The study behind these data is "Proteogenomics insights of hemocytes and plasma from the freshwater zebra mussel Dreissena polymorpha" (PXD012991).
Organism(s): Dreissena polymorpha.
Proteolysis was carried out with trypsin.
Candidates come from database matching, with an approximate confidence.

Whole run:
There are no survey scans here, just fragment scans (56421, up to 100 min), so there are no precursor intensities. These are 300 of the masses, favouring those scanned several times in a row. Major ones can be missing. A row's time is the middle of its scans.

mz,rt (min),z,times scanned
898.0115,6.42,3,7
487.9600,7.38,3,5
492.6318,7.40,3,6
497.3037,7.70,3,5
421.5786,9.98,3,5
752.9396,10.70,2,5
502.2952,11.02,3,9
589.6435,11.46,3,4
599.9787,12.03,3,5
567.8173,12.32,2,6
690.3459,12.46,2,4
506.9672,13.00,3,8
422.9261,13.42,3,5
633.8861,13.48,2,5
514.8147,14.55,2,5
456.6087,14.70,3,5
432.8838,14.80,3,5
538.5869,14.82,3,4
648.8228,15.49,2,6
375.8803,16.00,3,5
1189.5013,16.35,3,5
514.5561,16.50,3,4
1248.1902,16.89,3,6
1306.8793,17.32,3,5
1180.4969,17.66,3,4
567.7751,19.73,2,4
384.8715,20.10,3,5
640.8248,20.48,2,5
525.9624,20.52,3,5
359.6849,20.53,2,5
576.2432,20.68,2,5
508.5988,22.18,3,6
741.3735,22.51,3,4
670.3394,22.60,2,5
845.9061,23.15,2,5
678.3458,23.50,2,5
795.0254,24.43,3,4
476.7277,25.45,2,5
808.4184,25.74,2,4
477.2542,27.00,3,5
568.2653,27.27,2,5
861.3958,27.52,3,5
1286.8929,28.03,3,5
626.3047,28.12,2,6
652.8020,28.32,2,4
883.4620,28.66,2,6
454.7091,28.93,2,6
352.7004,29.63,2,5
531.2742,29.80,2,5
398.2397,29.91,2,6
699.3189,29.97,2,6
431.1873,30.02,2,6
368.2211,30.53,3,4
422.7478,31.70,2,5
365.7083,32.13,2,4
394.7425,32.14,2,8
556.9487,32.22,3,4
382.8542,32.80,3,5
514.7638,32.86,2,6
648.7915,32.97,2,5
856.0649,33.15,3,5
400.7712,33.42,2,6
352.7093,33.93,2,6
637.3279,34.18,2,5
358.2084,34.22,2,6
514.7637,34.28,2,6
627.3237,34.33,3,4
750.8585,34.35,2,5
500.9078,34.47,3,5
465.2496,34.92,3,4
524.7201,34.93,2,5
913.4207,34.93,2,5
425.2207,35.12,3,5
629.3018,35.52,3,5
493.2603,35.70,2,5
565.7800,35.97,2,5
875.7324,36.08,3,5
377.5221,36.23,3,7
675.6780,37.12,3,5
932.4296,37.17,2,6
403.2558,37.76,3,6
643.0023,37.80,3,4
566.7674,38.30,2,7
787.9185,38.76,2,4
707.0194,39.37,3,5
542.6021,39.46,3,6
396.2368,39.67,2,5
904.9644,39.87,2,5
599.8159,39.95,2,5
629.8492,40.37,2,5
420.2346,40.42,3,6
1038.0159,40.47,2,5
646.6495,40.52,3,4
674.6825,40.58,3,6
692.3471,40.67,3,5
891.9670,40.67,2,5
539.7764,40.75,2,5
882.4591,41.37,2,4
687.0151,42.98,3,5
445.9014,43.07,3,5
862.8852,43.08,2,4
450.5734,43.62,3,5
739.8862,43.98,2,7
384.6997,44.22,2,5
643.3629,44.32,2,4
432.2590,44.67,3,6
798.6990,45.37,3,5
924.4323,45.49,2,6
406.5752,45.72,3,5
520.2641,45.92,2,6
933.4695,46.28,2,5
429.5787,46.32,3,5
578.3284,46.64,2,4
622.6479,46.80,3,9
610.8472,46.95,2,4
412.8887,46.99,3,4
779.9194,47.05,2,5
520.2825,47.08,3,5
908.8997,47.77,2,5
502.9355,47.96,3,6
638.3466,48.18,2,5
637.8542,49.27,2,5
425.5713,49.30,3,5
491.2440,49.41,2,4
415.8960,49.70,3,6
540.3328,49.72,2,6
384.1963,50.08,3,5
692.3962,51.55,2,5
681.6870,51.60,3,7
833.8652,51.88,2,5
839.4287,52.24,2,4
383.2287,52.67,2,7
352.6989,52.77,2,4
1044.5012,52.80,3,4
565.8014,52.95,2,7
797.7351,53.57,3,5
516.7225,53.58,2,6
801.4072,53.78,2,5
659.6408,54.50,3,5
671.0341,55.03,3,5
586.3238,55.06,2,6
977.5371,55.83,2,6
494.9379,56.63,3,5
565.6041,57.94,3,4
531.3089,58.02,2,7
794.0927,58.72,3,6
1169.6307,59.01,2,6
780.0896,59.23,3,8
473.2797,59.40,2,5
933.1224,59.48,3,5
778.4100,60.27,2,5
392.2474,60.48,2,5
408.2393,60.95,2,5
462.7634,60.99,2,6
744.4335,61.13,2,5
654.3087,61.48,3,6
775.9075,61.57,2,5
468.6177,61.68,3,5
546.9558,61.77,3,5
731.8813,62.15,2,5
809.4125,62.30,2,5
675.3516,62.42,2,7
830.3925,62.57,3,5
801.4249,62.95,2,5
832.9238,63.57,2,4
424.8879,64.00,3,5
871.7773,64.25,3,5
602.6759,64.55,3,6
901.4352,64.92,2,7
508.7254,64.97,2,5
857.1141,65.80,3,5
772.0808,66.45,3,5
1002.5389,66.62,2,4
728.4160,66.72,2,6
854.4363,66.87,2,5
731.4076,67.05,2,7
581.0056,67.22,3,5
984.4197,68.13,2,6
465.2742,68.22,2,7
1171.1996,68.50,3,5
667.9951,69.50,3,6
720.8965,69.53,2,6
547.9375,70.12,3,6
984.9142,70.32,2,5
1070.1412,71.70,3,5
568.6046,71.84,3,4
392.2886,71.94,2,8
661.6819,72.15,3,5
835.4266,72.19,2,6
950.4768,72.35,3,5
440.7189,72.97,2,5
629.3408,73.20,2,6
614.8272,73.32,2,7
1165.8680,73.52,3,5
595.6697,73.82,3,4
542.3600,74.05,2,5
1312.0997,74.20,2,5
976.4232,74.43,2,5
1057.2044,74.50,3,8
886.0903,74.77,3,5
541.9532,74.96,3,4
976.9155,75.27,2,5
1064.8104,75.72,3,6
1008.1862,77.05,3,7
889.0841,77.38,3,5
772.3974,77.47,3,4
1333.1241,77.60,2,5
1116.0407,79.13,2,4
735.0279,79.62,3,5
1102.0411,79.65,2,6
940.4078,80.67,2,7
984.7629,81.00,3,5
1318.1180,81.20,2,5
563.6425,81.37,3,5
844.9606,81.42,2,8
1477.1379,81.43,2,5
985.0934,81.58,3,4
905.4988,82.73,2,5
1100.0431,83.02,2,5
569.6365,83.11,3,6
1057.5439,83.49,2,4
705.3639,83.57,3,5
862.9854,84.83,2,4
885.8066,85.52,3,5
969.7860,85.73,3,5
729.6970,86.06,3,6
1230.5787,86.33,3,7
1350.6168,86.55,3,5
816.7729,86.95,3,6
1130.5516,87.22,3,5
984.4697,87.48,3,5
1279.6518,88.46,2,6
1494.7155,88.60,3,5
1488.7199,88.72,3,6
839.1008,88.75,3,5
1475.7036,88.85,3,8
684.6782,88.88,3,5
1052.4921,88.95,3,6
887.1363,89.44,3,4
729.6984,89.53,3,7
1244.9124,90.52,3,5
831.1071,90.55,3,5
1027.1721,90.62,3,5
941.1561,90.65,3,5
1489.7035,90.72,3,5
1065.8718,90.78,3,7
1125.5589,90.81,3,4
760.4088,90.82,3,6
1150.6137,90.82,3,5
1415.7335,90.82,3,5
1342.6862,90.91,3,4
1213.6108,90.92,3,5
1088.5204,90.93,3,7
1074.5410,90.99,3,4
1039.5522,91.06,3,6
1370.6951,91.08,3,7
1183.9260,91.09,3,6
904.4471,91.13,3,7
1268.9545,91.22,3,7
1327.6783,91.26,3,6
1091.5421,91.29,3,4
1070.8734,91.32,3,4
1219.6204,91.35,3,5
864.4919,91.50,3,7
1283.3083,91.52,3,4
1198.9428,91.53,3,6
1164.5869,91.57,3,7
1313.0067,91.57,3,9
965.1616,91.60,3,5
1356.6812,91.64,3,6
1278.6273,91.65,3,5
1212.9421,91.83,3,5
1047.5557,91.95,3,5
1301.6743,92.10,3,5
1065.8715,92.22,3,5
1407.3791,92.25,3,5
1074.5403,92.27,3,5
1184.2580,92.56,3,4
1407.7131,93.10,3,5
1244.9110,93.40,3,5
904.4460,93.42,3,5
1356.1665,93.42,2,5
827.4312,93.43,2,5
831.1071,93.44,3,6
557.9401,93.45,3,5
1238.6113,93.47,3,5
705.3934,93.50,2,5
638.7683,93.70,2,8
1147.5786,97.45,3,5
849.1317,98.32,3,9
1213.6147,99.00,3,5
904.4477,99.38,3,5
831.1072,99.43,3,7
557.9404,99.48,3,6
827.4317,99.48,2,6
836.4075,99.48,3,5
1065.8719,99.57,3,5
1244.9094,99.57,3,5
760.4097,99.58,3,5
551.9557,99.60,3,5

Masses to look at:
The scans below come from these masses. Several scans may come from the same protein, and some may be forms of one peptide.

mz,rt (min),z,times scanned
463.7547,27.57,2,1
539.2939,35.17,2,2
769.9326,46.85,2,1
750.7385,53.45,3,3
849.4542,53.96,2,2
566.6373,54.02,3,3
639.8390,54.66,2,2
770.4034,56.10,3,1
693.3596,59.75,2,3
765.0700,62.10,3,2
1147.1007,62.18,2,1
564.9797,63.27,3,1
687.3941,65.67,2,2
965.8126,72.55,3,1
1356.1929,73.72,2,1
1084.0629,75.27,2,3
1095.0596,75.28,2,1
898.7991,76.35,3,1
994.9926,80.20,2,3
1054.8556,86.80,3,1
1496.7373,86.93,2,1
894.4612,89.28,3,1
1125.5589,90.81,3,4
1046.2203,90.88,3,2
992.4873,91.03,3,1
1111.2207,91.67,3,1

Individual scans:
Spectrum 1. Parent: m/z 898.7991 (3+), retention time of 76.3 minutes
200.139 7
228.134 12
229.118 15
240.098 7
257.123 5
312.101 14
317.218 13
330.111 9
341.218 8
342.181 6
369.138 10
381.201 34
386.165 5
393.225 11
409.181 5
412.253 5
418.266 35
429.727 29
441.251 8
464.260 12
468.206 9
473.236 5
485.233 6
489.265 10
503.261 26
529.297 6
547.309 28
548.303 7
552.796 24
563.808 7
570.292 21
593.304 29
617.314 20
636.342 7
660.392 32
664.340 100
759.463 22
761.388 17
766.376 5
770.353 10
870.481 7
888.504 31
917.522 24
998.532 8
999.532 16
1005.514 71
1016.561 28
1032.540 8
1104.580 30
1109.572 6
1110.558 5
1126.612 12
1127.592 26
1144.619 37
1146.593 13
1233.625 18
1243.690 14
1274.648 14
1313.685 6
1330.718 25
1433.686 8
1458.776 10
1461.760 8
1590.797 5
Proposed peptides:
1. AAIHAEAPPFVEMSVQQEVLETGIK (prob. 99%)
Marked peaks: y3 = 317.218, y4 = 418.266, y5 = 547.309, y6 = 660.392, y7 = 759.463, y8 = 888.504, y9 = 1016.561, y10 = 1144.619, y11 = 1243.690, y12 = 1330.718, y13 = 1461.760, y14 = 1590.797, b4 = 393.225, b5 = 464.260, b6 = 593.304, b7 = 664.340, b8 = 761.388, b8^2 = 381.201, b9^2 = 429.727, b10 = 1005.514, b10^2 = 503.261, b11 = 1104.580, b11^2 = 552.796, b12 = 1233.625, b12^2 = 617.314, b24^2 = 1274.648, y5-18 = 529.297, y9-17 = 999.532, y10-18 = 1126.612, y10-17 = 1127.592, y10-18^2 = 563.808, y12-17 = 1313.685, b14-18 = 1433.686, a7 = 636.342, internal VQ-28 = 200.139, internal VQ = 228.134, internal VE = 229.118, internal QQ = 257.123, internal PPF = 342.181, internal QQE = 386.165, internal HAEA = 409.181, internal PPFV = 441.251, internal PFVE = 473.236, internal VQQE = 485.233, internal PPFVE = 570.292

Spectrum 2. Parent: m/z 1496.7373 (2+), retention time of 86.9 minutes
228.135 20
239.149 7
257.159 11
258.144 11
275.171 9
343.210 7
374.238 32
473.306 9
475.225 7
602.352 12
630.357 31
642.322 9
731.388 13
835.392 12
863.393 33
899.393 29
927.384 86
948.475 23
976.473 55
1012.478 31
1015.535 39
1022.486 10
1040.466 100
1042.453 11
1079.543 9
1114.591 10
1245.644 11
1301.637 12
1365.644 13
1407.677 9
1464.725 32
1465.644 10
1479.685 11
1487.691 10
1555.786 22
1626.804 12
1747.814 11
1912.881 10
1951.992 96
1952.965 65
Proposed peptides:
1. ILDGEM[Oxidation]DHIPEVAFYMVGNIEEVVQK selected as M+1 (prob. 90%)
Marked peaks: y2 = 275.171, y3 = 374.238, y4 = 473.306, y5 = 602.352, y6 = 731.388, y9 = 1015.535, y10 = 1114.591, y11 = 1245.644, y13 = 1555.786, y14 = 1626.804, y17 = 1951.992, b8 = 927.384, b9 = 1040.466, b12 = 1365.644, y2-18 = 257.159, y2-17 = 258.144, b9-64 = 976.473, b12-64 = 1301.637, a8 = 899.393, a9 = 1012.478, p-17^2 = 1487.691, internal NI = 228.135

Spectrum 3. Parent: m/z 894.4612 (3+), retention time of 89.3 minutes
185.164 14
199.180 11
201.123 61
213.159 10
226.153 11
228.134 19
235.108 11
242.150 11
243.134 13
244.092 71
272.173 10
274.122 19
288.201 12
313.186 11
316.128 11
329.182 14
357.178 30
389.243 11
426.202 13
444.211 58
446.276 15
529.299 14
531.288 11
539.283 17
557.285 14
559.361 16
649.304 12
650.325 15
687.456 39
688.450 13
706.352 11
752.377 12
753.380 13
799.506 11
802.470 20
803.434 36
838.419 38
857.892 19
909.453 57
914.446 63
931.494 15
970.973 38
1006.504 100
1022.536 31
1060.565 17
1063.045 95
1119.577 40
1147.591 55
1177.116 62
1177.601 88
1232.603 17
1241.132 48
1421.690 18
Proposed peptides:
1. SLQDIIAILGMDELSEEDKLTVAR, carrying a sodium ion in place of a proton (+21.982 Da) at an undetermined site (prob. 90%)
Marked peaks: y4 = 446.276, y5 = 559.361, y6 = 687.456, y7 = 802.470, y9 = 1060.565, y10 = 1147.591, y12^2 = 706.352, y15^2 = 857.892, y16^2 = 914.446, y17^2 = 970.973, y18^2 = 1006.504, y19^2 = 1063.045, y20^2 = 1119.577, y21^2 = 1177.116, y22^2 = 1241.132, b2 = 201.123, b3 = 329.182, b4 = 444.211, b5 = 557.285, b13 = 1421.690, y22-17^2 = 1232.603, b4-18 = 426.202, b5-18 = 539.283, a5 = 529.299, internal LQ = 242.150, internal QD = 244.092, internal LQD = 357.178

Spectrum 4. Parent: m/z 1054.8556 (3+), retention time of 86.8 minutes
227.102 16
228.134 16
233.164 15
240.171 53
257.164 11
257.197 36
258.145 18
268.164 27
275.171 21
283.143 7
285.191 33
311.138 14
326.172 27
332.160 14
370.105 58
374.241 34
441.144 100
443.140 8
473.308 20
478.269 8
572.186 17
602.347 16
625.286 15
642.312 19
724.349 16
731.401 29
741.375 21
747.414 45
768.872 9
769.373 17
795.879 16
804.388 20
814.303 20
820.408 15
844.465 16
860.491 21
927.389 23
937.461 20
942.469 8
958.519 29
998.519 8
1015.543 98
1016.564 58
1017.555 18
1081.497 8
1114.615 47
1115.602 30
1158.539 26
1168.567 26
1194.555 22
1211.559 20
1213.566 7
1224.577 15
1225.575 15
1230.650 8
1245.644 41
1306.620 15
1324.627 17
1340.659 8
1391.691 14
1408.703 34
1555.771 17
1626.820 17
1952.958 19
Proposed peptides:
1. K[Carbamyl]ILDGEM[Oxidation]DHIPEVAFYMVGNIEEVVQK (prob. 85%)
Marked peaks: y2 = 275.171, y3 = 374.241, y4 = 473.308, y5 = 602.347, y6 = 731.401, y7 = 844.465, y8 = 958.519, y9 = 1015.543, y10 = 1114.615, y11 = 1245.644, y12 = 1408.703, y13 = 1555.771, y14 = 1626.820, b2 = 285.191, b10 = 1211.559, b13^2 = 768.872, b14^2 = 804.388, y2-17 = 258.145, y9-17 = 998.519, y12-17 = 1391.691, b2-17 = 268.164, b10-17 = 1194.555, b14-17^2 = 795.879, a2 = 257.197, internal PE = 227.102, internal NI = 228.134, internal FY-28 = 283.143, internal FY = 311.138, internal PEV = 326.172

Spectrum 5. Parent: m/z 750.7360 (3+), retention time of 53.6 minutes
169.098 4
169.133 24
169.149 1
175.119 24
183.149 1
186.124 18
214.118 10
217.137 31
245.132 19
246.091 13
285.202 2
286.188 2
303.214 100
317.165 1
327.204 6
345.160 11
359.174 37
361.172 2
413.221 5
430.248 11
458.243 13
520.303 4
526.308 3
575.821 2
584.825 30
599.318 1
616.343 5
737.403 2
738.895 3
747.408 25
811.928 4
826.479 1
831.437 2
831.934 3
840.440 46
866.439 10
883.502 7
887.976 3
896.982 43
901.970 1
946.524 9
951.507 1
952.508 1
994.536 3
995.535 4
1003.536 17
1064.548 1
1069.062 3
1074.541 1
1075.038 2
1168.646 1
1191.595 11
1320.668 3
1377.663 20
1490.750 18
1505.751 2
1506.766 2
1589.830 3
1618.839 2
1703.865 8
Proposed peptides:
1. IMNVIGEPIDERGPIPTDKR (prob. 99%)
Marked peaks: y1 = 175.119, y2 = 303.214, y5 = 616.343, y7 = 826.479, y8 = 883.502, y9^2 = 520.303, y10 = 1168.646, y10^2 = 584.825, y13^2 = 747.408, y14^2 = 811.928, y15^2 = 840.440, y16^2 = 896.982, y17^2 = 946.524, y18^2 = 1003.536, y19^2 = 1069.062, b2 = 245.132, b3 = 359.174, b4 = 458.243, y2-18 = 285.202, y2-17 = 286.188, y5-17 = 599.318, y10-18^2 = 575.821, y13-17^2 = 738.895, y15-18^2 = 831.437, y15-17^2 = 831.934, y16-18^2 = 887.976, y18-18^2 = 994.536, b10-18 = 1064.548, a2 = 217.137, a4 = 430.248, internal NV-28 = 186.124, internal NV = 214.118, internal MN = 246.091, internal NVI = 327.204, internal MNV = 345.160

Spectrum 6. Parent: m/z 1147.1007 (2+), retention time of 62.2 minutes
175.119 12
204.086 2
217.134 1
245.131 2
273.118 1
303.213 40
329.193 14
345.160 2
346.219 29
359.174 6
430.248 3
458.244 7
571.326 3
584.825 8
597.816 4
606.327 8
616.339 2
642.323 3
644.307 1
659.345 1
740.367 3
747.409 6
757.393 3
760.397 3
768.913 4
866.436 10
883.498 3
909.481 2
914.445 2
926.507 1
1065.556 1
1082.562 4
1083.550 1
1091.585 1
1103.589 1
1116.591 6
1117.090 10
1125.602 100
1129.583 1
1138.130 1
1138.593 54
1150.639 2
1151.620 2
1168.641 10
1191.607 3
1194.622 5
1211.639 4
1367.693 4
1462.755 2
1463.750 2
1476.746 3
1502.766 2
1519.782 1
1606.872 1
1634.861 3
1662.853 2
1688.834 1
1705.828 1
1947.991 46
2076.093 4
Relative to scan 5, the neutral mass is about 43.00 Da heavier. The peaks in common include that scan's b2, b3, b4 and y1. Shifted by that mass, divided by the ion's charge: scan 5's y2 to 346.219, y5 to 659.345, y8 to 926.507, y10 to 1211.639, y10^2 to 606.327.
Proposed peptides:
1. IMNVIGEPIDERGPIPTDK[Carbamyl]R (prob. 90%)
Marked peaks: y1 = 175.119, y2 = 346.219, y5 = 659.345, y8 = 926.507, y10 = 1211.639, y10^2 = 606.327, y13^2 = 768.913, b2 = 245.131, b3 = 359.174, b4 = 458.244, b5 = 571.326, b7 = 757.393, b10 = 1082.562, b12 = 1367.693, b15 = 1634.861, b18 = 1947.991, y2-17 = 329.193, y5-17 = 642.323, y8-17 = 909.481, y10-17 = 1194.622, y10-17^2 = 597.816, y13-17 = 1519.782, y13-17^2 = 760.397, y15-17 = 1705.828, b7-17 = 740.367, a2 = 217.134, a4 = 430.248, p-17^2 = 1138.593, internal MNV = 345.160

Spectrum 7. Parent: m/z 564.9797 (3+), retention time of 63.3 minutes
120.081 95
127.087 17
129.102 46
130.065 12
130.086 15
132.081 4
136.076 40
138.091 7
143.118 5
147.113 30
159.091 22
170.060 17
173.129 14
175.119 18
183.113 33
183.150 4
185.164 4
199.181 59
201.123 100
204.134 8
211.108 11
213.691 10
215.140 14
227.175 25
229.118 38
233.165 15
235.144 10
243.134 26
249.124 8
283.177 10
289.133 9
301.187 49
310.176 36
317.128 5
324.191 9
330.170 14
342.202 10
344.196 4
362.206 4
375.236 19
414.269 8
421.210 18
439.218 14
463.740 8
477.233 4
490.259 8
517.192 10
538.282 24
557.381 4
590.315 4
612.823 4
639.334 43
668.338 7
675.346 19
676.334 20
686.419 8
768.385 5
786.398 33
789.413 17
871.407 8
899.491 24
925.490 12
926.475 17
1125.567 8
Proposed peptides:
1. LILEVAQHLGEN[Deamidated]TVR (prob. 98%)
Marked peaks: y1 = 175.119, y3 = 375.236, y4 = 490.259, y6 = 676.334, y7 = 789.413, y8 = 926.475, y8^2 = 463.740, y10 = 1125.567, y11^2 = 612.823, b2 = 227.175, y12-18^2 = 668.338, a2 = 199.181

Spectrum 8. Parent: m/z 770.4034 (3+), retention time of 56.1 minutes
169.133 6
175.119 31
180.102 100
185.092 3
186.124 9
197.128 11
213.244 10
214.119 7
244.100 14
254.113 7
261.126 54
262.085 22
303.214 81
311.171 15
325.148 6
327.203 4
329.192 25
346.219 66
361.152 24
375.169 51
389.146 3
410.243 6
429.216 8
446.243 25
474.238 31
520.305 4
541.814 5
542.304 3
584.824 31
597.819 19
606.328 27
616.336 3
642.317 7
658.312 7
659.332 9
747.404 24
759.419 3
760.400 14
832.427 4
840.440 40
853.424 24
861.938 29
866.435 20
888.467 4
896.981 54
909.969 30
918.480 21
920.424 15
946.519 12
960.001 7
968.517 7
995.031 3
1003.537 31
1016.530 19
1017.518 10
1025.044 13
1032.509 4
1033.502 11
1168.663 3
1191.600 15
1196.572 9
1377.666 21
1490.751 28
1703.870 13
Proposed peptides: no peptide assigned

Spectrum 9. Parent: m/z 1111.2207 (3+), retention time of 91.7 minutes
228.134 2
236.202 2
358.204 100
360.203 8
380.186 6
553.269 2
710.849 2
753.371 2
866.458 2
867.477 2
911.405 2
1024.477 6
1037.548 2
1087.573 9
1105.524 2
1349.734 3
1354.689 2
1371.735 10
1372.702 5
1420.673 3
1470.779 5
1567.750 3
Proposed peptides:
1. ILDGEMDHIPEVAFYMVGNIEEVVQKAER (prob. 90%)
Marked peaks: y9 = 1087.573, y12 = 1371.735, y13 = 1470.779, b8 = 911.405, b9 = 1024.477, b13 = 1420.673, b13^2 = 710.849, b14 = 1567.750, y12-17 = 1354.689, p-17^3 = 1105.524

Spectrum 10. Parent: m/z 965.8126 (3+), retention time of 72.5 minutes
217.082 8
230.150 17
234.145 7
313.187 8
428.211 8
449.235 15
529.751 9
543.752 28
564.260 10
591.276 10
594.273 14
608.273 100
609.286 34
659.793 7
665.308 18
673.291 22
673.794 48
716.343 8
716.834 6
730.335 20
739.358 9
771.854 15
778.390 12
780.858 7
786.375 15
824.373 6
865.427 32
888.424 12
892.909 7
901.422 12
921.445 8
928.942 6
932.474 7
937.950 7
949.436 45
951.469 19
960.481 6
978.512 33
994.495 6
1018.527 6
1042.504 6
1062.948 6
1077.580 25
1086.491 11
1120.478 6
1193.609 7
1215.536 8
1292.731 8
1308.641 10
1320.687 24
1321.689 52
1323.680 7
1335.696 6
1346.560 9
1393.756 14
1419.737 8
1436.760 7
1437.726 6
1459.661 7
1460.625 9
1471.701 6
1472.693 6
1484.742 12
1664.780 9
Proposed peptides:
1. TREGNDLYHEMITSK[Carbamyl]VISLTDNTSK (prob. 90%)
Marked peaks: y2 = 234.145, y4 = 449.235, y5 = 564.260, y6 = 665.308, y7 = 778.390, y8 = 865.427, y9 = 978.512, y10 = 1077.580, y12 = 1335.696, y13 = 1436.760, b6 = 673.291, b7 = 786.375, b8 = 949.436, b9 = 1086.491, b9^2 = 543.752, b10 = 1215.536, b10^2 = 608.273, b11^2 = 673.794, b12 = 1459.661, b12^2 = 730.335, b13^2 = 780.858, b14^2 = 824.373, y13-17 = 1419.737, b13-18^2 = 771.854, b15-17^2 = 901.422, a8 = 921.445, internal TD = 217.082

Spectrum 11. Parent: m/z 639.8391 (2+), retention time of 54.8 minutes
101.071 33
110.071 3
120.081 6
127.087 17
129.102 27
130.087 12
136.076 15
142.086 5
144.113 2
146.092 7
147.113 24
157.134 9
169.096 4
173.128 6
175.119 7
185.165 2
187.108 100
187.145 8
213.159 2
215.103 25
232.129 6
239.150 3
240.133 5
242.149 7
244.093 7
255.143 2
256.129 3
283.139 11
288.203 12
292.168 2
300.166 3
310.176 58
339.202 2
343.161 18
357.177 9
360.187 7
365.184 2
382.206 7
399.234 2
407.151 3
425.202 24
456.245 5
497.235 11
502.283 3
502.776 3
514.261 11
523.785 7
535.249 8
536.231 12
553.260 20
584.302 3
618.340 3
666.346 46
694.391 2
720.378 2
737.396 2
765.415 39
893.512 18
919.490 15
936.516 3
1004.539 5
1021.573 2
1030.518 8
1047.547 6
Proposed peptides:
1. DVQK[Carbamyl]VLQDYK (prob. 90%)
Marked peaks: y1 = 147.113, y2 = 310.176, y3 = 425.202, y4 = 553.260, y5 = 666.346, y6 = 765.415, y7 = 936.516, b2 = 215.103, b3 = 343.161, b4 = 514.261, y1-18 = 129.102, y1-17 = 130.087, y2-18 = 292.168, y4-18 = 535.249, y4-17 = 536.231, y7-17 = 919.490, y8-17 = 1047.547, y8-18^2 = 523.785, b4-17 = 497.235, a2 = 187.108, internal VL-28 = 185.165, internal VL = 213.159, internal LQ = 242.149, internal QD = 244.093, internal QK[Carbamyl] = 300.166, internal LQD = 357.177, internal VQK[Carbamyl] = 399.234, internal VLQD = 456.245, immonium Q = 101.071, immonium Y = 136.076

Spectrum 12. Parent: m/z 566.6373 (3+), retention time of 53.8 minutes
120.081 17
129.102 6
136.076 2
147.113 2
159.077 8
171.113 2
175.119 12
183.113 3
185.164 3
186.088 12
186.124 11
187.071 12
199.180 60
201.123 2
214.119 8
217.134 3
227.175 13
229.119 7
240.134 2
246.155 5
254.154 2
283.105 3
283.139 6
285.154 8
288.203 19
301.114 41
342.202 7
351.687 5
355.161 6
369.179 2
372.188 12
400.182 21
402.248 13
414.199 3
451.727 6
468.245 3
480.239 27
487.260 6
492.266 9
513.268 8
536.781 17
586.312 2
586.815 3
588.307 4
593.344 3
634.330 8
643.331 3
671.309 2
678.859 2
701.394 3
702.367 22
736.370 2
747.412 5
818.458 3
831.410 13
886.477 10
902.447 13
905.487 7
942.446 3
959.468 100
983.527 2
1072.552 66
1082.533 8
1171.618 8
Proposed peptides:
1. ILDANVIGAEHYGVAR (prob. 99%)
Marked peaks: y1 = 175.119, y2 = 246.155, y4 = 402.248, y6 = 702.367, y6^2 = 351.687, y7 = 831.410, y8 = 902.447, y8^2 = 451.727, y9 = 959.468, y9^2 = 480.239, y10 = 1072.552, y10^2 = 536.781, y11 = 1171.618, y11^2 = 586.312, y12^2 = 643.331, y13^2 = 678.859, y14^2 = 736.370, b2 = 227.175, b3 = 342.202, y9-17 = 942.446, y12-18^2 = 634.330, a2 = 199.180, internal DA-28 = 159.077, internal IG = 171.113, internal AN = 186.088, internal NV-28 = 186.124, internal DA = 187.071, internal LD-28 = 201.123, internal NV = 214.119, internal LD = 229.119, internal ANV = 285.154, internal DAN = 301.114, internal DANV = 400.182, internal LDAN = 414.199, immonium Y = 136.076, y11^2 M+1 = 586.815
Probably co-isolated: FPGQLNADLR/2 at m/z 565.80, with y2 = 288.203, y5 = 588.307, y6 = 701.394, y8 = 886.477, y9 = 983.527

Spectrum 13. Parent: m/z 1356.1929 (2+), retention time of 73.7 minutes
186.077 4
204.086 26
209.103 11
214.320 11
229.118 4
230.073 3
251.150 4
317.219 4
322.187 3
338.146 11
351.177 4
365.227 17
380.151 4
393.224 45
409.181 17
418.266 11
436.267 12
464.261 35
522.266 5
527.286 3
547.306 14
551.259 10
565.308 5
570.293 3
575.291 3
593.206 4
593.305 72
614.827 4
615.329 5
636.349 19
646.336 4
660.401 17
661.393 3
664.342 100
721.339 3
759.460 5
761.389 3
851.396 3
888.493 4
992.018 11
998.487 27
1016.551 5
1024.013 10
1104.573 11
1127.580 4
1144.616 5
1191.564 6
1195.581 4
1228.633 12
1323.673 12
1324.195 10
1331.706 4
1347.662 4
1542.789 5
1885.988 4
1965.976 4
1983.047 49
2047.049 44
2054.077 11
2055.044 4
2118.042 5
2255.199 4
Proposed peptides:
1. AAIHAEAPPFVEM[Oxidation]SVQQEVLETGIK selected as M+1 (prob. 99%)
Marked peaks: y3 = 317.219, y4 = 418.266, y5 = 547.306, y6 = 660.401, y7 = 759.460, y8 = 888.493, y9 = 1016.551, y10 = 1144.616, y18 = 2047.049, y18^2 = 1024.013, y19 = 2118.042, b4 = 393.224, b5 = 464.261, b6 = 593.305, b7 = 664.342, b8 = 761.389, b11 = 1104.573, y10-17 = 1127.580, y14-64 = 1542.789, y17-64 = 1885.988, y18-64 = 1983.047, y18-64^2 = 992.018, y19-64 = 2054.077, b6-18 = 575.291, b7-18 = 646.336, a4 = 365.227, a5 = 436.267, a6 = 565.308, a7 = 636.349, internal HA = 209.103, internal VE = 229.118, internal IH = 251.150, internal AIH = 322.187, internal HAE = 338.146, internal HAEA = 409.181, internal PPFVE = 570.293

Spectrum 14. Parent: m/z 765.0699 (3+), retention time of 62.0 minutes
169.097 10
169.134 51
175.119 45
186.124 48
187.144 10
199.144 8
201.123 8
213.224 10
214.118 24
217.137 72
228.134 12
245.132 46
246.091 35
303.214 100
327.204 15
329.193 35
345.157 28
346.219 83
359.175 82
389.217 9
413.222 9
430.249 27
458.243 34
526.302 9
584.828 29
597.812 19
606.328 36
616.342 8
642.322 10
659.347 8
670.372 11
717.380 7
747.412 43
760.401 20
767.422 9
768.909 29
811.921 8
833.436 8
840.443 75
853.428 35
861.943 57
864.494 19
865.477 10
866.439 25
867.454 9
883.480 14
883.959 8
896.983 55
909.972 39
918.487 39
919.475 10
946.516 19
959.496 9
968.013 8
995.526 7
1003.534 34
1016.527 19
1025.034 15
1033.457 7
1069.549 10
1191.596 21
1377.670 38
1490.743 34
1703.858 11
Same neutral mass as scan 6, at another charge and at about the same time. Shared peaks include scan 6's b2, b3, b4, y1, y2, y5, y10^2 and y13^2.
Proposed peptides:
1. IMNVIGEPIDERGPIPTDK[Carbamyl]R (prob. 80%)
Marked peaks: y1 = 175.119, y2 = 346.219, y5 = 659.347, y10^2 = 606.328, y13^2 = 768.909, y14^2 = 833.436, y15^2 = 861.943, y16^2 = 918.487, y17^2 = 968.013, y18^2 = 1025.034, b2 = 245.132, b3 = 359.175, b4 = 458.243, y2-17 = 329.193, y5-17 = 642.322, y10-17^2 = 597.812, y13-17^2 = 760.401, y15-17^2 = 853.428, y16-17^2 = 909.972, y18-17^2 = 1016.527, a2 = 217.137, a4 = 430.249, internal NV-28 = 186.124, internal NV = 214.118, internal MN = 246.091, internal NVI = 327.204, internal MNV = 345.157

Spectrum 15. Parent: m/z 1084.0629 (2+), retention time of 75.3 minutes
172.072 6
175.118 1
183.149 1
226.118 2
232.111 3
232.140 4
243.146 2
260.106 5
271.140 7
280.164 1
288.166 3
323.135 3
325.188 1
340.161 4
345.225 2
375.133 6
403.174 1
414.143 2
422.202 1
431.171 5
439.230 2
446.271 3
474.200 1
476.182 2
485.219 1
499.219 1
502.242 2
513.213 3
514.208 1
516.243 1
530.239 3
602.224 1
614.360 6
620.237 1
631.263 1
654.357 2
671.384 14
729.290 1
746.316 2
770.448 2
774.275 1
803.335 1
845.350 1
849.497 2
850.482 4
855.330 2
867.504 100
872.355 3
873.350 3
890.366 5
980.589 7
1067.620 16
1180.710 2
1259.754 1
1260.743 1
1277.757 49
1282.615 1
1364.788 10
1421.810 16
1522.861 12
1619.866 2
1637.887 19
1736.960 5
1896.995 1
Proposed peptides:
1. GNVC[Carbamidomethyl]VDTGSPISIPVGPATLGR (prob. 99%)
Marked peaks: y1 = 175.118, y2 = 232.140, y3 = 345.225, y4 = 446.271, y6 = 614.360, y7 = 671.384, y8 = 770.448, y9 = 867.504, y10 = 980.589, y11 = 1067.620, y12 = 1180.710, y13 = 1277.757, y14 = 1364.788, y15 = 1421.810, y16 = 1522.861, y17 = 1637.887, y18 = 1736.960, y19 = 1896.995, b2 = 172.072, b3 = 271.140, b4 = 431.171, b5 = 530.239, b7 = 746.316, b8 = 803.335, b9 = 890.366, y7-17 = 654.357, y9-18 = 849.497, y9-17 = 850.482, y13-18 = 1259.754, y17-18 = 1619.866, b4-17 = 414.143, b5-17 = 513.213, b7-17 = 729.290, b9-18 = 872.355, b13-18 = 1282.615, a3 = 243.146, a4 = 403.174, a5 = 502.242, internal GPA = 226.118, internal VC[Carbamidomethyl]-28 = 232.111, internal VC[Carbamidomethyl] = 260.106, internal VGPA = 325.188, internal C[Carbamidomethyl]VD = 375.133, internal VC[Carbamidomethyl]VD = 474.200, internal C[Carbamidomethyl]VDT = 476.182

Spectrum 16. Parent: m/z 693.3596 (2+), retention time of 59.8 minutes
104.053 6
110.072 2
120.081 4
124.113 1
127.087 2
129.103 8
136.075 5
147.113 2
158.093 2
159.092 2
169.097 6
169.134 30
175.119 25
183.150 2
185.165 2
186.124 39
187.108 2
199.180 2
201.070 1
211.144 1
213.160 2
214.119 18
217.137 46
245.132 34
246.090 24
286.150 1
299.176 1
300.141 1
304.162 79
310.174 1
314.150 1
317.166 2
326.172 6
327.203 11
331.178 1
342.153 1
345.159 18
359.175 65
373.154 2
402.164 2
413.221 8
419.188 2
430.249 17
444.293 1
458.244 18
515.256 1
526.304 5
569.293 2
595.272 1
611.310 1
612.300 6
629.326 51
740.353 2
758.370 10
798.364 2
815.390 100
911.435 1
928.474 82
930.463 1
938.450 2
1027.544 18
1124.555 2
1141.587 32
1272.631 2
Compared with scan 5, this peptide measures about 864.48 Da lighter. The peaks in common include scan 5's b2, b3, b4 and y1. Shifted by that mass: that scan's y10 to 304.162 (y2 here).
Proposed peptides:
1. IMNVIGEPIDER (prob. 99%)
Marked peaks: y1 = 175.119, y2 = 304.162, y3 = 419.188, y5 = 629.326, y6 = 758.370, y7 = 815.390, y8 = 928.474, y9 = 1027.544, y10 = 1141.587, y11 = 1272.631, b2 = 245.132, b3 = 359.175, b4 = 458.244, y1-17 = 158.093, y2-18 = 286.150, y3-17 = 402.164, y5-17 = 612.300, y7-17 = 798.364, y10-17 = 1124.555, a2 = 217.137, a3 = 331.178, a4 = 430.249, internal PI-28 = 183.150, internal VI-28 = 185.165, internal NV-28 = 186.124, internal PI = 211.144, internal VI = 213.160, internal NV = 214.119, internal MN = 246.090, internal PID = 326.172, internal NVI = 327.203, internal MNV = 345.159, immonium M = 104.053

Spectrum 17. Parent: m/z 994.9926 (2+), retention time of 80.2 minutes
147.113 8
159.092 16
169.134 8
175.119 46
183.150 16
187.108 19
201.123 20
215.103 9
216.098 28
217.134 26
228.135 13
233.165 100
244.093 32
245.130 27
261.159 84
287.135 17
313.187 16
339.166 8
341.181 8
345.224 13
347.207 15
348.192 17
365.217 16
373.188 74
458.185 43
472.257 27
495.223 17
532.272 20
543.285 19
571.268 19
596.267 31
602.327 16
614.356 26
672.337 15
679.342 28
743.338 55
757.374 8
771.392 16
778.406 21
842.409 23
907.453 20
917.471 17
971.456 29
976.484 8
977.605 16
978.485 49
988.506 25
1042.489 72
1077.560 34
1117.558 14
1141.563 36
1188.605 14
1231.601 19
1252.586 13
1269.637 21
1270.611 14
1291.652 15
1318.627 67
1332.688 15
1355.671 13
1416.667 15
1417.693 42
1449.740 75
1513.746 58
Proposed peptides:
1. FLSQPFQVAEVFTGSM[Oxidation]GK (prob. 99%)
Marked peaks: y1 = 147.113, y5 = 495.223, y6 = 596.267, y7 = 743.338, y8 = 842.409, y9 = 971.456, y10 = 1042.489, y11 = 1141.563, y13 = 1416.667, y14 = 1513.746, y14^2 = 757.374, b2 = 261.159, b3 = 348.192, y2-17 = 187.108, y6-64 = 532.272, y7-64 = 679.342, y8-64 = 778.406, y9-64 = 907.453, y10-64 = 978.485, y11-64 = 1077.560, y12-17 = 1252.586, y14-64 = 1449.740, a2 = 233.165, internal QPF = 373.188, internal PFQV = 472.257, internal PFQVAE = 672.337

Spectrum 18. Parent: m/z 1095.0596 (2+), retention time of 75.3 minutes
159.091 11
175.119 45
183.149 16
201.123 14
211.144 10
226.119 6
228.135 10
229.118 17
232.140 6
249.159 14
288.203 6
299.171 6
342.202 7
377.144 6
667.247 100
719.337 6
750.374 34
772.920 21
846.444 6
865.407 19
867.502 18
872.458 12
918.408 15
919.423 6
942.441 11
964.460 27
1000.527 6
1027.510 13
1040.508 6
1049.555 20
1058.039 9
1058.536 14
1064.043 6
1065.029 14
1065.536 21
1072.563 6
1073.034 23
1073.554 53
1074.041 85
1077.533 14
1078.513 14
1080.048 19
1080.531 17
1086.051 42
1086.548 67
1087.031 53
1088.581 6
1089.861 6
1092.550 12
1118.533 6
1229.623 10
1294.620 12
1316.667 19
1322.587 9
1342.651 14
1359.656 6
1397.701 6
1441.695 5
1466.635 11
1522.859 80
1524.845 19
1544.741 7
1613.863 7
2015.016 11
Proposed peptides: not identified

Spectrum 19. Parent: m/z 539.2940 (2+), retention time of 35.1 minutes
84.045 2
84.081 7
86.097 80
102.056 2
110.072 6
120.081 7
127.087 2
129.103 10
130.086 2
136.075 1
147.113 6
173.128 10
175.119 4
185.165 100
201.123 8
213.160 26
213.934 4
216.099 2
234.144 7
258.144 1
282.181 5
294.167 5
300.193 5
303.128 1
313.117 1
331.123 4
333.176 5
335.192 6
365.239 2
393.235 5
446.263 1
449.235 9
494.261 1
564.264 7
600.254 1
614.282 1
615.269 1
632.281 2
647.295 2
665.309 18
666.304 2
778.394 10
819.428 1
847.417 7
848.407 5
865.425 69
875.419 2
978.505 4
Against scan 10, this peptide measures about 1817.84 Da lighter. Recurring here: scan 10's y2, y4, y5, y6, y7, y8 and y9.
Proposed peptides:
1. VISLTDNTSK (prob. 99%)
Marked peaks: y1 = 147.113, y2 = 234.144, y3 = 335.192, y4 = 449.235, y5 = 564.264, y6 = 665.309, y7 = 778.394, y8 = 865.425, y9 = 978.505, b2 = 213.160, b3 = 300.193, y1-18 = 129.103, y1-17 = 130.086, y6-18 = 647.295, y8-18 = 847.417, y8-17 = 848.407, b3-18 = 282.181, a2 = 185.165, internal IS-28 = 173.128, internal IS = 201.123, internal NT = 216.099, internal NTS = 303.128, internal TDN-18 = 313.117, internal TDN = 331.123, immonium K-17 = 84.081, immonium L/I = 86.097

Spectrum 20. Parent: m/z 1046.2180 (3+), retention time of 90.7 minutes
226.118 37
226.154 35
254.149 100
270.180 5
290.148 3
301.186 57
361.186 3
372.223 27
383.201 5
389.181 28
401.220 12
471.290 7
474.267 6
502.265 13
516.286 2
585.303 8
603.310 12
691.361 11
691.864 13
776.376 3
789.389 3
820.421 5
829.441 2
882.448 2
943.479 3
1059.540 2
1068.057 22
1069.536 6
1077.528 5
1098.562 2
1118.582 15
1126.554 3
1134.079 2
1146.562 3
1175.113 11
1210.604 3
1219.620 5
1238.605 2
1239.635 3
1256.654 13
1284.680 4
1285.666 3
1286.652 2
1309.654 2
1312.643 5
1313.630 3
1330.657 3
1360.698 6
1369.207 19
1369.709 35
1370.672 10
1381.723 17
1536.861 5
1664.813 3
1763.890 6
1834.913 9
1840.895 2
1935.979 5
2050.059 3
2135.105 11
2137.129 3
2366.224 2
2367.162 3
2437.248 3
Proposed peptides:
1. VVAVIGAVVDVQFDDN[Deamidated]LPPMLNALEVQNR (prob. 30%)
2. VVAVIGAVVDVQ[Deamidated]FDDNLPPMLNALEVQNR (prob. 5%)
3. VVAVIGAVVDVQFDDNLPPMLNALEVQNR selected as M+1 (prob. 5%)
Deamidation and a 13C precursor both add about 1 Da.
Marked peaks (top candidate): y4 = 516.286, y7 = 829.441, y8 = 943.479, y11 = 1284.680, y12 = 1381.723, y12^2 = 691.361, b3 = 270.180, y10-18^2 = 585.303, b18-18 = 1834.913, y12^2 M+1 = 691.864

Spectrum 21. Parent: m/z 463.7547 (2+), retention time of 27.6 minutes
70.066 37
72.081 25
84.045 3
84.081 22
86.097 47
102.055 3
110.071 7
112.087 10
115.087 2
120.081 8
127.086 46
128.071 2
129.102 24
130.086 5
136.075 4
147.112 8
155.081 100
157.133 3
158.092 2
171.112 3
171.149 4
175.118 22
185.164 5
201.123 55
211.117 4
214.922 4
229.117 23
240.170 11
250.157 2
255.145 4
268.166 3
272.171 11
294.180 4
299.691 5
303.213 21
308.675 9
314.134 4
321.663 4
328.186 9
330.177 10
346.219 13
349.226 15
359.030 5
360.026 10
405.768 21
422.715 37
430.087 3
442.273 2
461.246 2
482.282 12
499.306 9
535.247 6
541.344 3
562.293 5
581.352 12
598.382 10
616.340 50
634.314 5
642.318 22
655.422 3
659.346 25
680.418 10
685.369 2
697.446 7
Compared with scan 6, the neutral mass is about 1366.69 Da lighter. The peaks in common include scan 6's y1, y2 and y5. Moved by the same mass: that scan's b15 to 268.166 (b3 here).
Proposed peptides:
1. GPIPTDK[Carbamyl]R (prob. 90%)
Marked peaks: y1 = 175.118, y2 = 346.219, y3 = 461.246, y4 = 562.293, y5 = 659.346, y5^2 = 330.177, b2 = 155.081, b3 = 268.166, y1-17 = 158.092, y5-17 = 642.318, y5-17^2 = 321.663, b3-18 = 250.157, a2 = 127.086, a3 = 240.170, internal PTD = 314.134, immonium P = 70.066, immonium L/I = 86.097, immonium R-17 = 112.087

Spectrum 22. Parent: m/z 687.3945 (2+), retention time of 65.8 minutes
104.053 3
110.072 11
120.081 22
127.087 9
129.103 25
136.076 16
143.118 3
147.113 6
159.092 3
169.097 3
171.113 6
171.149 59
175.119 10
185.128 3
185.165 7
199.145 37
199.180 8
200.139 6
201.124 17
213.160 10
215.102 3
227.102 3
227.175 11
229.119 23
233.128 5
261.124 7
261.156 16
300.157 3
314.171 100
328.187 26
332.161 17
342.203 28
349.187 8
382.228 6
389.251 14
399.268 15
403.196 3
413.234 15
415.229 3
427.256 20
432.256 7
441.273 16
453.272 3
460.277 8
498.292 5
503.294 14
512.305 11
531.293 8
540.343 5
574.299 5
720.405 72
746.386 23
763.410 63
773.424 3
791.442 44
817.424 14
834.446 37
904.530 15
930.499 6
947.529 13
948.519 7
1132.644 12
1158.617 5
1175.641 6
Proposed peptides:
1. VVDLLAPYAK[Carbamyl]GGK (prob. 90%)
Marked peaks: y1 = 147.113, y3 = 261.156, y4 = 432.256, y5 = 503.294, y7 = 763.410, y8 = 834.446, y9 = 947.529, y11 = 1175.641, b2 = 199.145, b3 = 314.171, b4 = 427.256, b5 = 540.343, y1-18 = 129.103, y4-17 = 415.229, y7-17 = 746.386, y8-17 = 817.424, y9-17 = 930.499, y11-17 = 1158.617, a2 = 171.149, internal AP = 169.097, internal LA = 185.128, internal LL-28 = 199.180, internal DL-28 = 201.124, internal VD = 215.102, internal LL = 227.175, internal DL = 229.119, internal PY-28 = 233.128, internal PY = 261.124, internal VDL = 328.187, internal APY = 332.161, internal DLL = 342.203, internal APYA = 403.196, internal VDLL = 441.273, immonium Y = 136.076

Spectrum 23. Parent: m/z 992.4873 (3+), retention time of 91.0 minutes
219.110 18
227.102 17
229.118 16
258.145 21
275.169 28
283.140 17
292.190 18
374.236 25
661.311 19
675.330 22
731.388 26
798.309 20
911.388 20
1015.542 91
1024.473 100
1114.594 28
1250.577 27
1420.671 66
Against scan 9, the neutral mass is about 356.20 Da lighter. Recurring here: that scan's b8, b9 and b13. Shifted by that mass: that scan's y9 to 731.388 (y6 here), y12 to 1015.542 (y9 here), y13 to 1114.594 (y10 here).
Proposed peptides:
1. ILDGEMDHIPEVAFYMVGNIEEVVQK (prob. 90%)
Marked peaks: y2 = 275.169, y3 = 374.236, y6 = 731.388, y9 = 1015.542, y10 = 1114.594, b8 = 911.388, b9 = 1024.473, b11 = 1250.577, b12^2 = 675.330, b13 = 1420.671, y2-17 = 258.145, internal AF = 219.110, internal PE = 227.102, internal LD = 229.118

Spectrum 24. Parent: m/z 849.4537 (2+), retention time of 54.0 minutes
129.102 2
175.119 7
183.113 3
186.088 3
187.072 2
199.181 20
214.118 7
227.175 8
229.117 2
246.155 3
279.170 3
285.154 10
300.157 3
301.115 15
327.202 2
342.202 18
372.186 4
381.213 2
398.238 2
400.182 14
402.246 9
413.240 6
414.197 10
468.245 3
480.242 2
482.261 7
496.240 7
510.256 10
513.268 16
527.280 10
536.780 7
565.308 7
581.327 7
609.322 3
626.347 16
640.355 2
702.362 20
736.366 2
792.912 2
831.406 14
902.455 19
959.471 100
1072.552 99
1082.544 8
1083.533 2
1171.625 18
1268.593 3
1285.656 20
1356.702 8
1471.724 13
Same neutral mass as scan 12, at another charge and at about the same time. Shared peaks include scan 12's y7, y8, y9, y9^2, y10, y10^2, y11 and y14^2.
Proposed peptides:
1. ILDANVIGAEHYGVAR (prob. 99%)
Marked peaks: y1 = 175.119, y2 = 246.155, y4 = 402.246, y5 = 565.308, y6 = 702.362, y7 = 831.406, y8 = 902.455, y9 = 959.471, y9^2 = 480.242, y10 = 1072.552, y10^2 = 536.780, y11 = 1171.625, y12 = 1285.656, y13 = 1356.702, y14 = 1471.724, y14^2 = 736.366, y15^2 = 792.912, b2 = 227.175, b3 = 342.202, b4 = 413.240, b5 = 527.280, b6 = 626.347, b5-17 = 510.256, b6-17 = 609.322, a2 = 199.181, internal AN = 186.088, internal DA = 187.072, internal NV = 214.118, internal LD = 229.117, internal ANV = 285.154, internal LDA = 300.157, internal DAN = 301.115, internal NVI = 327.202, internal ANVI = 398.238, internal DANV = 400.182, internal LDAN = 414.197

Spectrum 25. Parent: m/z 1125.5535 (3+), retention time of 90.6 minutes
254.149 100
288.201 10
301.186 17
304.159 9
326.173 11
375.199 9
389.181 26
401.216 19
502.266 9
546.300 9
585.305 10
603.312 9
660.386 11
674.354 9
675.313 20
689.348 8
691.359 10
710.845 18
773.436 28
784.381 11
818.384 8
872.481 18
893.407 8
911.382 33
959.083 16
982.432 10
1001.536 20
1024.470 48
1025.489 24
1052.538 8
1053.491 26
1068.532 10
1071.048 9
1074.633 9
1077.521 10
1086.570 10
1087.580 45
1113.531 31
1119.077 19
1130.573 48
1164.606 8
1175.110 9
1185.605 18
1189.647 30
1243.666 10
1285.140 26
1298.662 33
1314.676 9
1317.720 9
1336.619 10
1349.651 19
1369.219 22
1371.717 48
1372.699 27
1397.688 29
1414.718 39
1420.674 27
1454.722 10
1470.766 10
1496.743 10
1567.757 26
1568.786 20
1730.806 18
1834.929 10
Relative to scan 9, this peptide measures about 43.00 Da heavier. Recurring here: scan 9's b9, b13, b13^2 and b14. Shifted by that mass: scan 9's y9 to 1130.573, y12 to 1414.718.
Proposed peptides:
1. ILDGEMDHIPEVAFYMVGNIEEVVQK[Carbamyl]AER (prob. 90%)
Marked peaks: y2 = 304.159, y3 = 375.199, y4 = 546.300, y5 = 674.354, y6 = 773.436, y7 = 872.481, y8 = 1001.536, y9 = 1130.573, y10 = 1243.666, y12 = 1414.718, b8 = 911.382, b9 = 1024.470, b12 = 1349.651, b12^2 = 675.313, b13 = 1420.674, b13^2 = 710.845, b14 = 1567.757, b14^2 = 784.381, b15 = 1730.806, y12-17 = 1397.688, y13-17 = 1496.743, internal PEV = 326.173

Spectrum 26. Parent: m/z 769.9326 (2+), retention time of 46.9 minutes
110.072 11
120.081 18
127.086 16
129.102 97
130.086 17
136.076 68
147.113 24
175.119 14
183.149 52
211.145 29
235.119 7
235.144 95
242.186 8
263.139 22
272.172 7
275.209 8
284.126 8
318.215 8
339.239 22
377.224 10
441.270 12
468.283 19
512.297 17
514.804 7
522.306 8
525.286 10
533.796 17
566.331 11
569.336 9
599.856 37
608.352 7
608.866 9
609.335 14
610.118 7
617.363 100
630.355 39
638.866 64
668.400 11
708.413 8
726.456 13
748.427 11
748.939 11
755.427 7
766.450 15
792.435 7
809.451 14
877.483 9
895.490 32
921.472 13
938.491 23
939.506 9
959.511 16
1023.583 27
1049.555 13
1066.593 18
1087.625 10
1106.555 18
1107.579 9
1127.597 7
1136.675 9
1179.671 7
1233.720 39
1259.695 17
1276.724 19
Proposed peptides:
1. YVPLKETVSGFK[Carbamyl]K (prob. 60%)
2. YVPLK[Carbamyl]ETVSGFKK (prob. 10%)
These differ only in where the modification sits.
Marked peaks (top candidate): y1 = 147.113, y2 = 318.215, y4 = 522.306, y5 = 609.335, y7 = 809.451, y8 = 938.491, y9 = 1066.593, y9^2 = 533.796, y10 = 1179.671, y11 = 1276.724, y11^2 = 638.866, b2 = 263.139, y1-18 = 129.102, y1-17 = 130.086, y8-17 = 921.472, y9-17 = 1049.555, y9-17^2 = 525.286, y11-17 = 1259.695, y11-17^2 = 630.355, a2 = 235.144, internal PL-28 = 183.149, internal PL = 211.145, internal LK = 242.186, internal PLK = 339.239, internal PLKE = 468.283, internal PLKETV = 668.400, immonium F = 120.081, immonium Y = 136.076

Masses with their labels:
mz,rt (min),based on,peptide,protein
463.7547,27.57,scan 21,GPIPTDK[Carbamyl]R,ATP synthase subunit beta (A0A9D4HJY7)
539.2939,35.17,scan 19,VISLTDNTSK,ATP synthase subunit beta (A0A9D4HJY7)
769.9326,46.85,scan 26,YVPLKETVSGFK[Carbamyl]K (uncertain),"ATP synthase subunit beta (A0A9D4HJY7), if the peptide is right"
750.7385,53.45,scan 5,IMNVIGEPIDERGPIPTDKR,ATP synthase subunit beta (A0A9D4HJY7)
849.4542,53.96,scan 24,ILDANVIGAEHYGVAR,ATP synthase subunit beta (A0A9D4HJY7)
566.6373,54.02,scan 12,ILDANVIGAEHYGVAR,ATP synthase subunit beta (A0A9D4HJY7)
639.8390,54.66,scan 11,DVQK[Carbamyl]VLQDYK,ATP synthase subunit beta (A0A9D4HJY7)
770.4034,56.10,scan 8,unknown,-
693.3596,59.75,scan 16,IMNVIGEPIDER,ATP synthase subunit beta (A0A9D4HJY7)
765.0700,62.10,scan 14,IMNVIGEPIDERGPIPTDK[Carbamyl]R (uncertain),"ATP synthase subunit beta (A0A9D4HJY7), if the peptide is right"
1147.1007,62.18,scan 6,IMNVIGEPIDERGPIPTDK[Carbamyl]R,ATP synthase subunit beta (A0A9D4HJY7)
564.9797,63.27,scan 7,LILEVAQHLGEN[Deamidated]TVR,ATP synthase subunit beta (A0A9D4HJY7)
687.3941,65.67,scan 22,VVDLLAPYAK[Carbamyl]GGK,ATP synthase subunit beta (A0A9D4HJY7)
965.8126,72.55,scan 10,TREGNDLYHEMITSK[Carbamyl]VISLTDNTSK,ATP synthase subunit beta (A0A9D4HJY7)
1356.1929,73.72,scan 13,AAIHAEAPPFVEM[Oxidation]SVQQEVLETGIK selected as M+1,ATP synthase subunit beta (A0A9D4HJY7)
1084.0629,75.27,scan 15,GNVC[Carbamidomethyl]VDTGSPISIPVGPATLGR,ATP synthase subunit beta (A0A9D4HJY7)
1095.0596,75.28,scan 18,unknown,-
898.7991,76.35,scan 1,AAIHAEAPPFVEMSVQQEVLETGIK,ATP synthase subunit beta (A0A9D4HJY7)
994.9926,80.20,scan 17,FLSQPFQVAEVFTGSM[Oxidation]GK,ATP synthase subunit beta (A0A9D4HJY7)
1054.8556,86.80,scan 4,K[Carbamyl]ILDGEM[Oxidation]DHIPEVAFYMVGNIEEVVQK,ATP synthase subunit beta (A0A9D4HJY7)
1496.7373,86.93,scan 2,ILDGEM[Oxidation]DHIPEVAFYMVGNIEEVVQK selected as M+1,ATP synthase subunit beta (A0A9D4HJY7)
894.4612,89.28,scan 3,"SLQDIIAILGMDELSEEDKLTVAR and a sodium ion in place of a proton (+21.982 Da), position not fixed by the fragments",ATP synthase subunit beta (A0A9D4HJY7)
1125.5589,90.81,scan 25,ILDGEMDHIPEVAFYMVGNIEEVVQK[Carbamyl]AER,ATP synthase subunit beta (A0A9D4HJY7)
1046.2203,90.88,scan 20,VVAVIGAVVDVQFDDN[Deamidated]LPPMLNALEVQNR (only a guess),"ATP synthase subunit beta (A0A9D4HJY7), if the peptide is right"
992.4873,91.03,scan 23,ILDGEMDHIPEVAFYMVGNIEEVVQK,ATP synthase subunit beta (A0A9D4HJY7)
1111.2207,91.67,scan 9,ILDGEMDHIPEVAFYMVGNIEEVVQKAER,ATP synthase subunit beta (A0A9D4HJY7)

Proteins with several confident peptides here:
- Scans 1, 2, 3, 4, 5, 6, 7, 9, 10, 11, 12, 13, 15, 16, 17, 19, 21, 22, 23, 24 and 25: 16 peptides of ATP synthase subunit beta (DPMN_063231, A0A9D4HJY7). These scans cover residues 90-104, 117-196, 235-259, 402-451, 458-475 and 488-517 of its 523 residues. Scans 14, 20 and 26 may belong here too.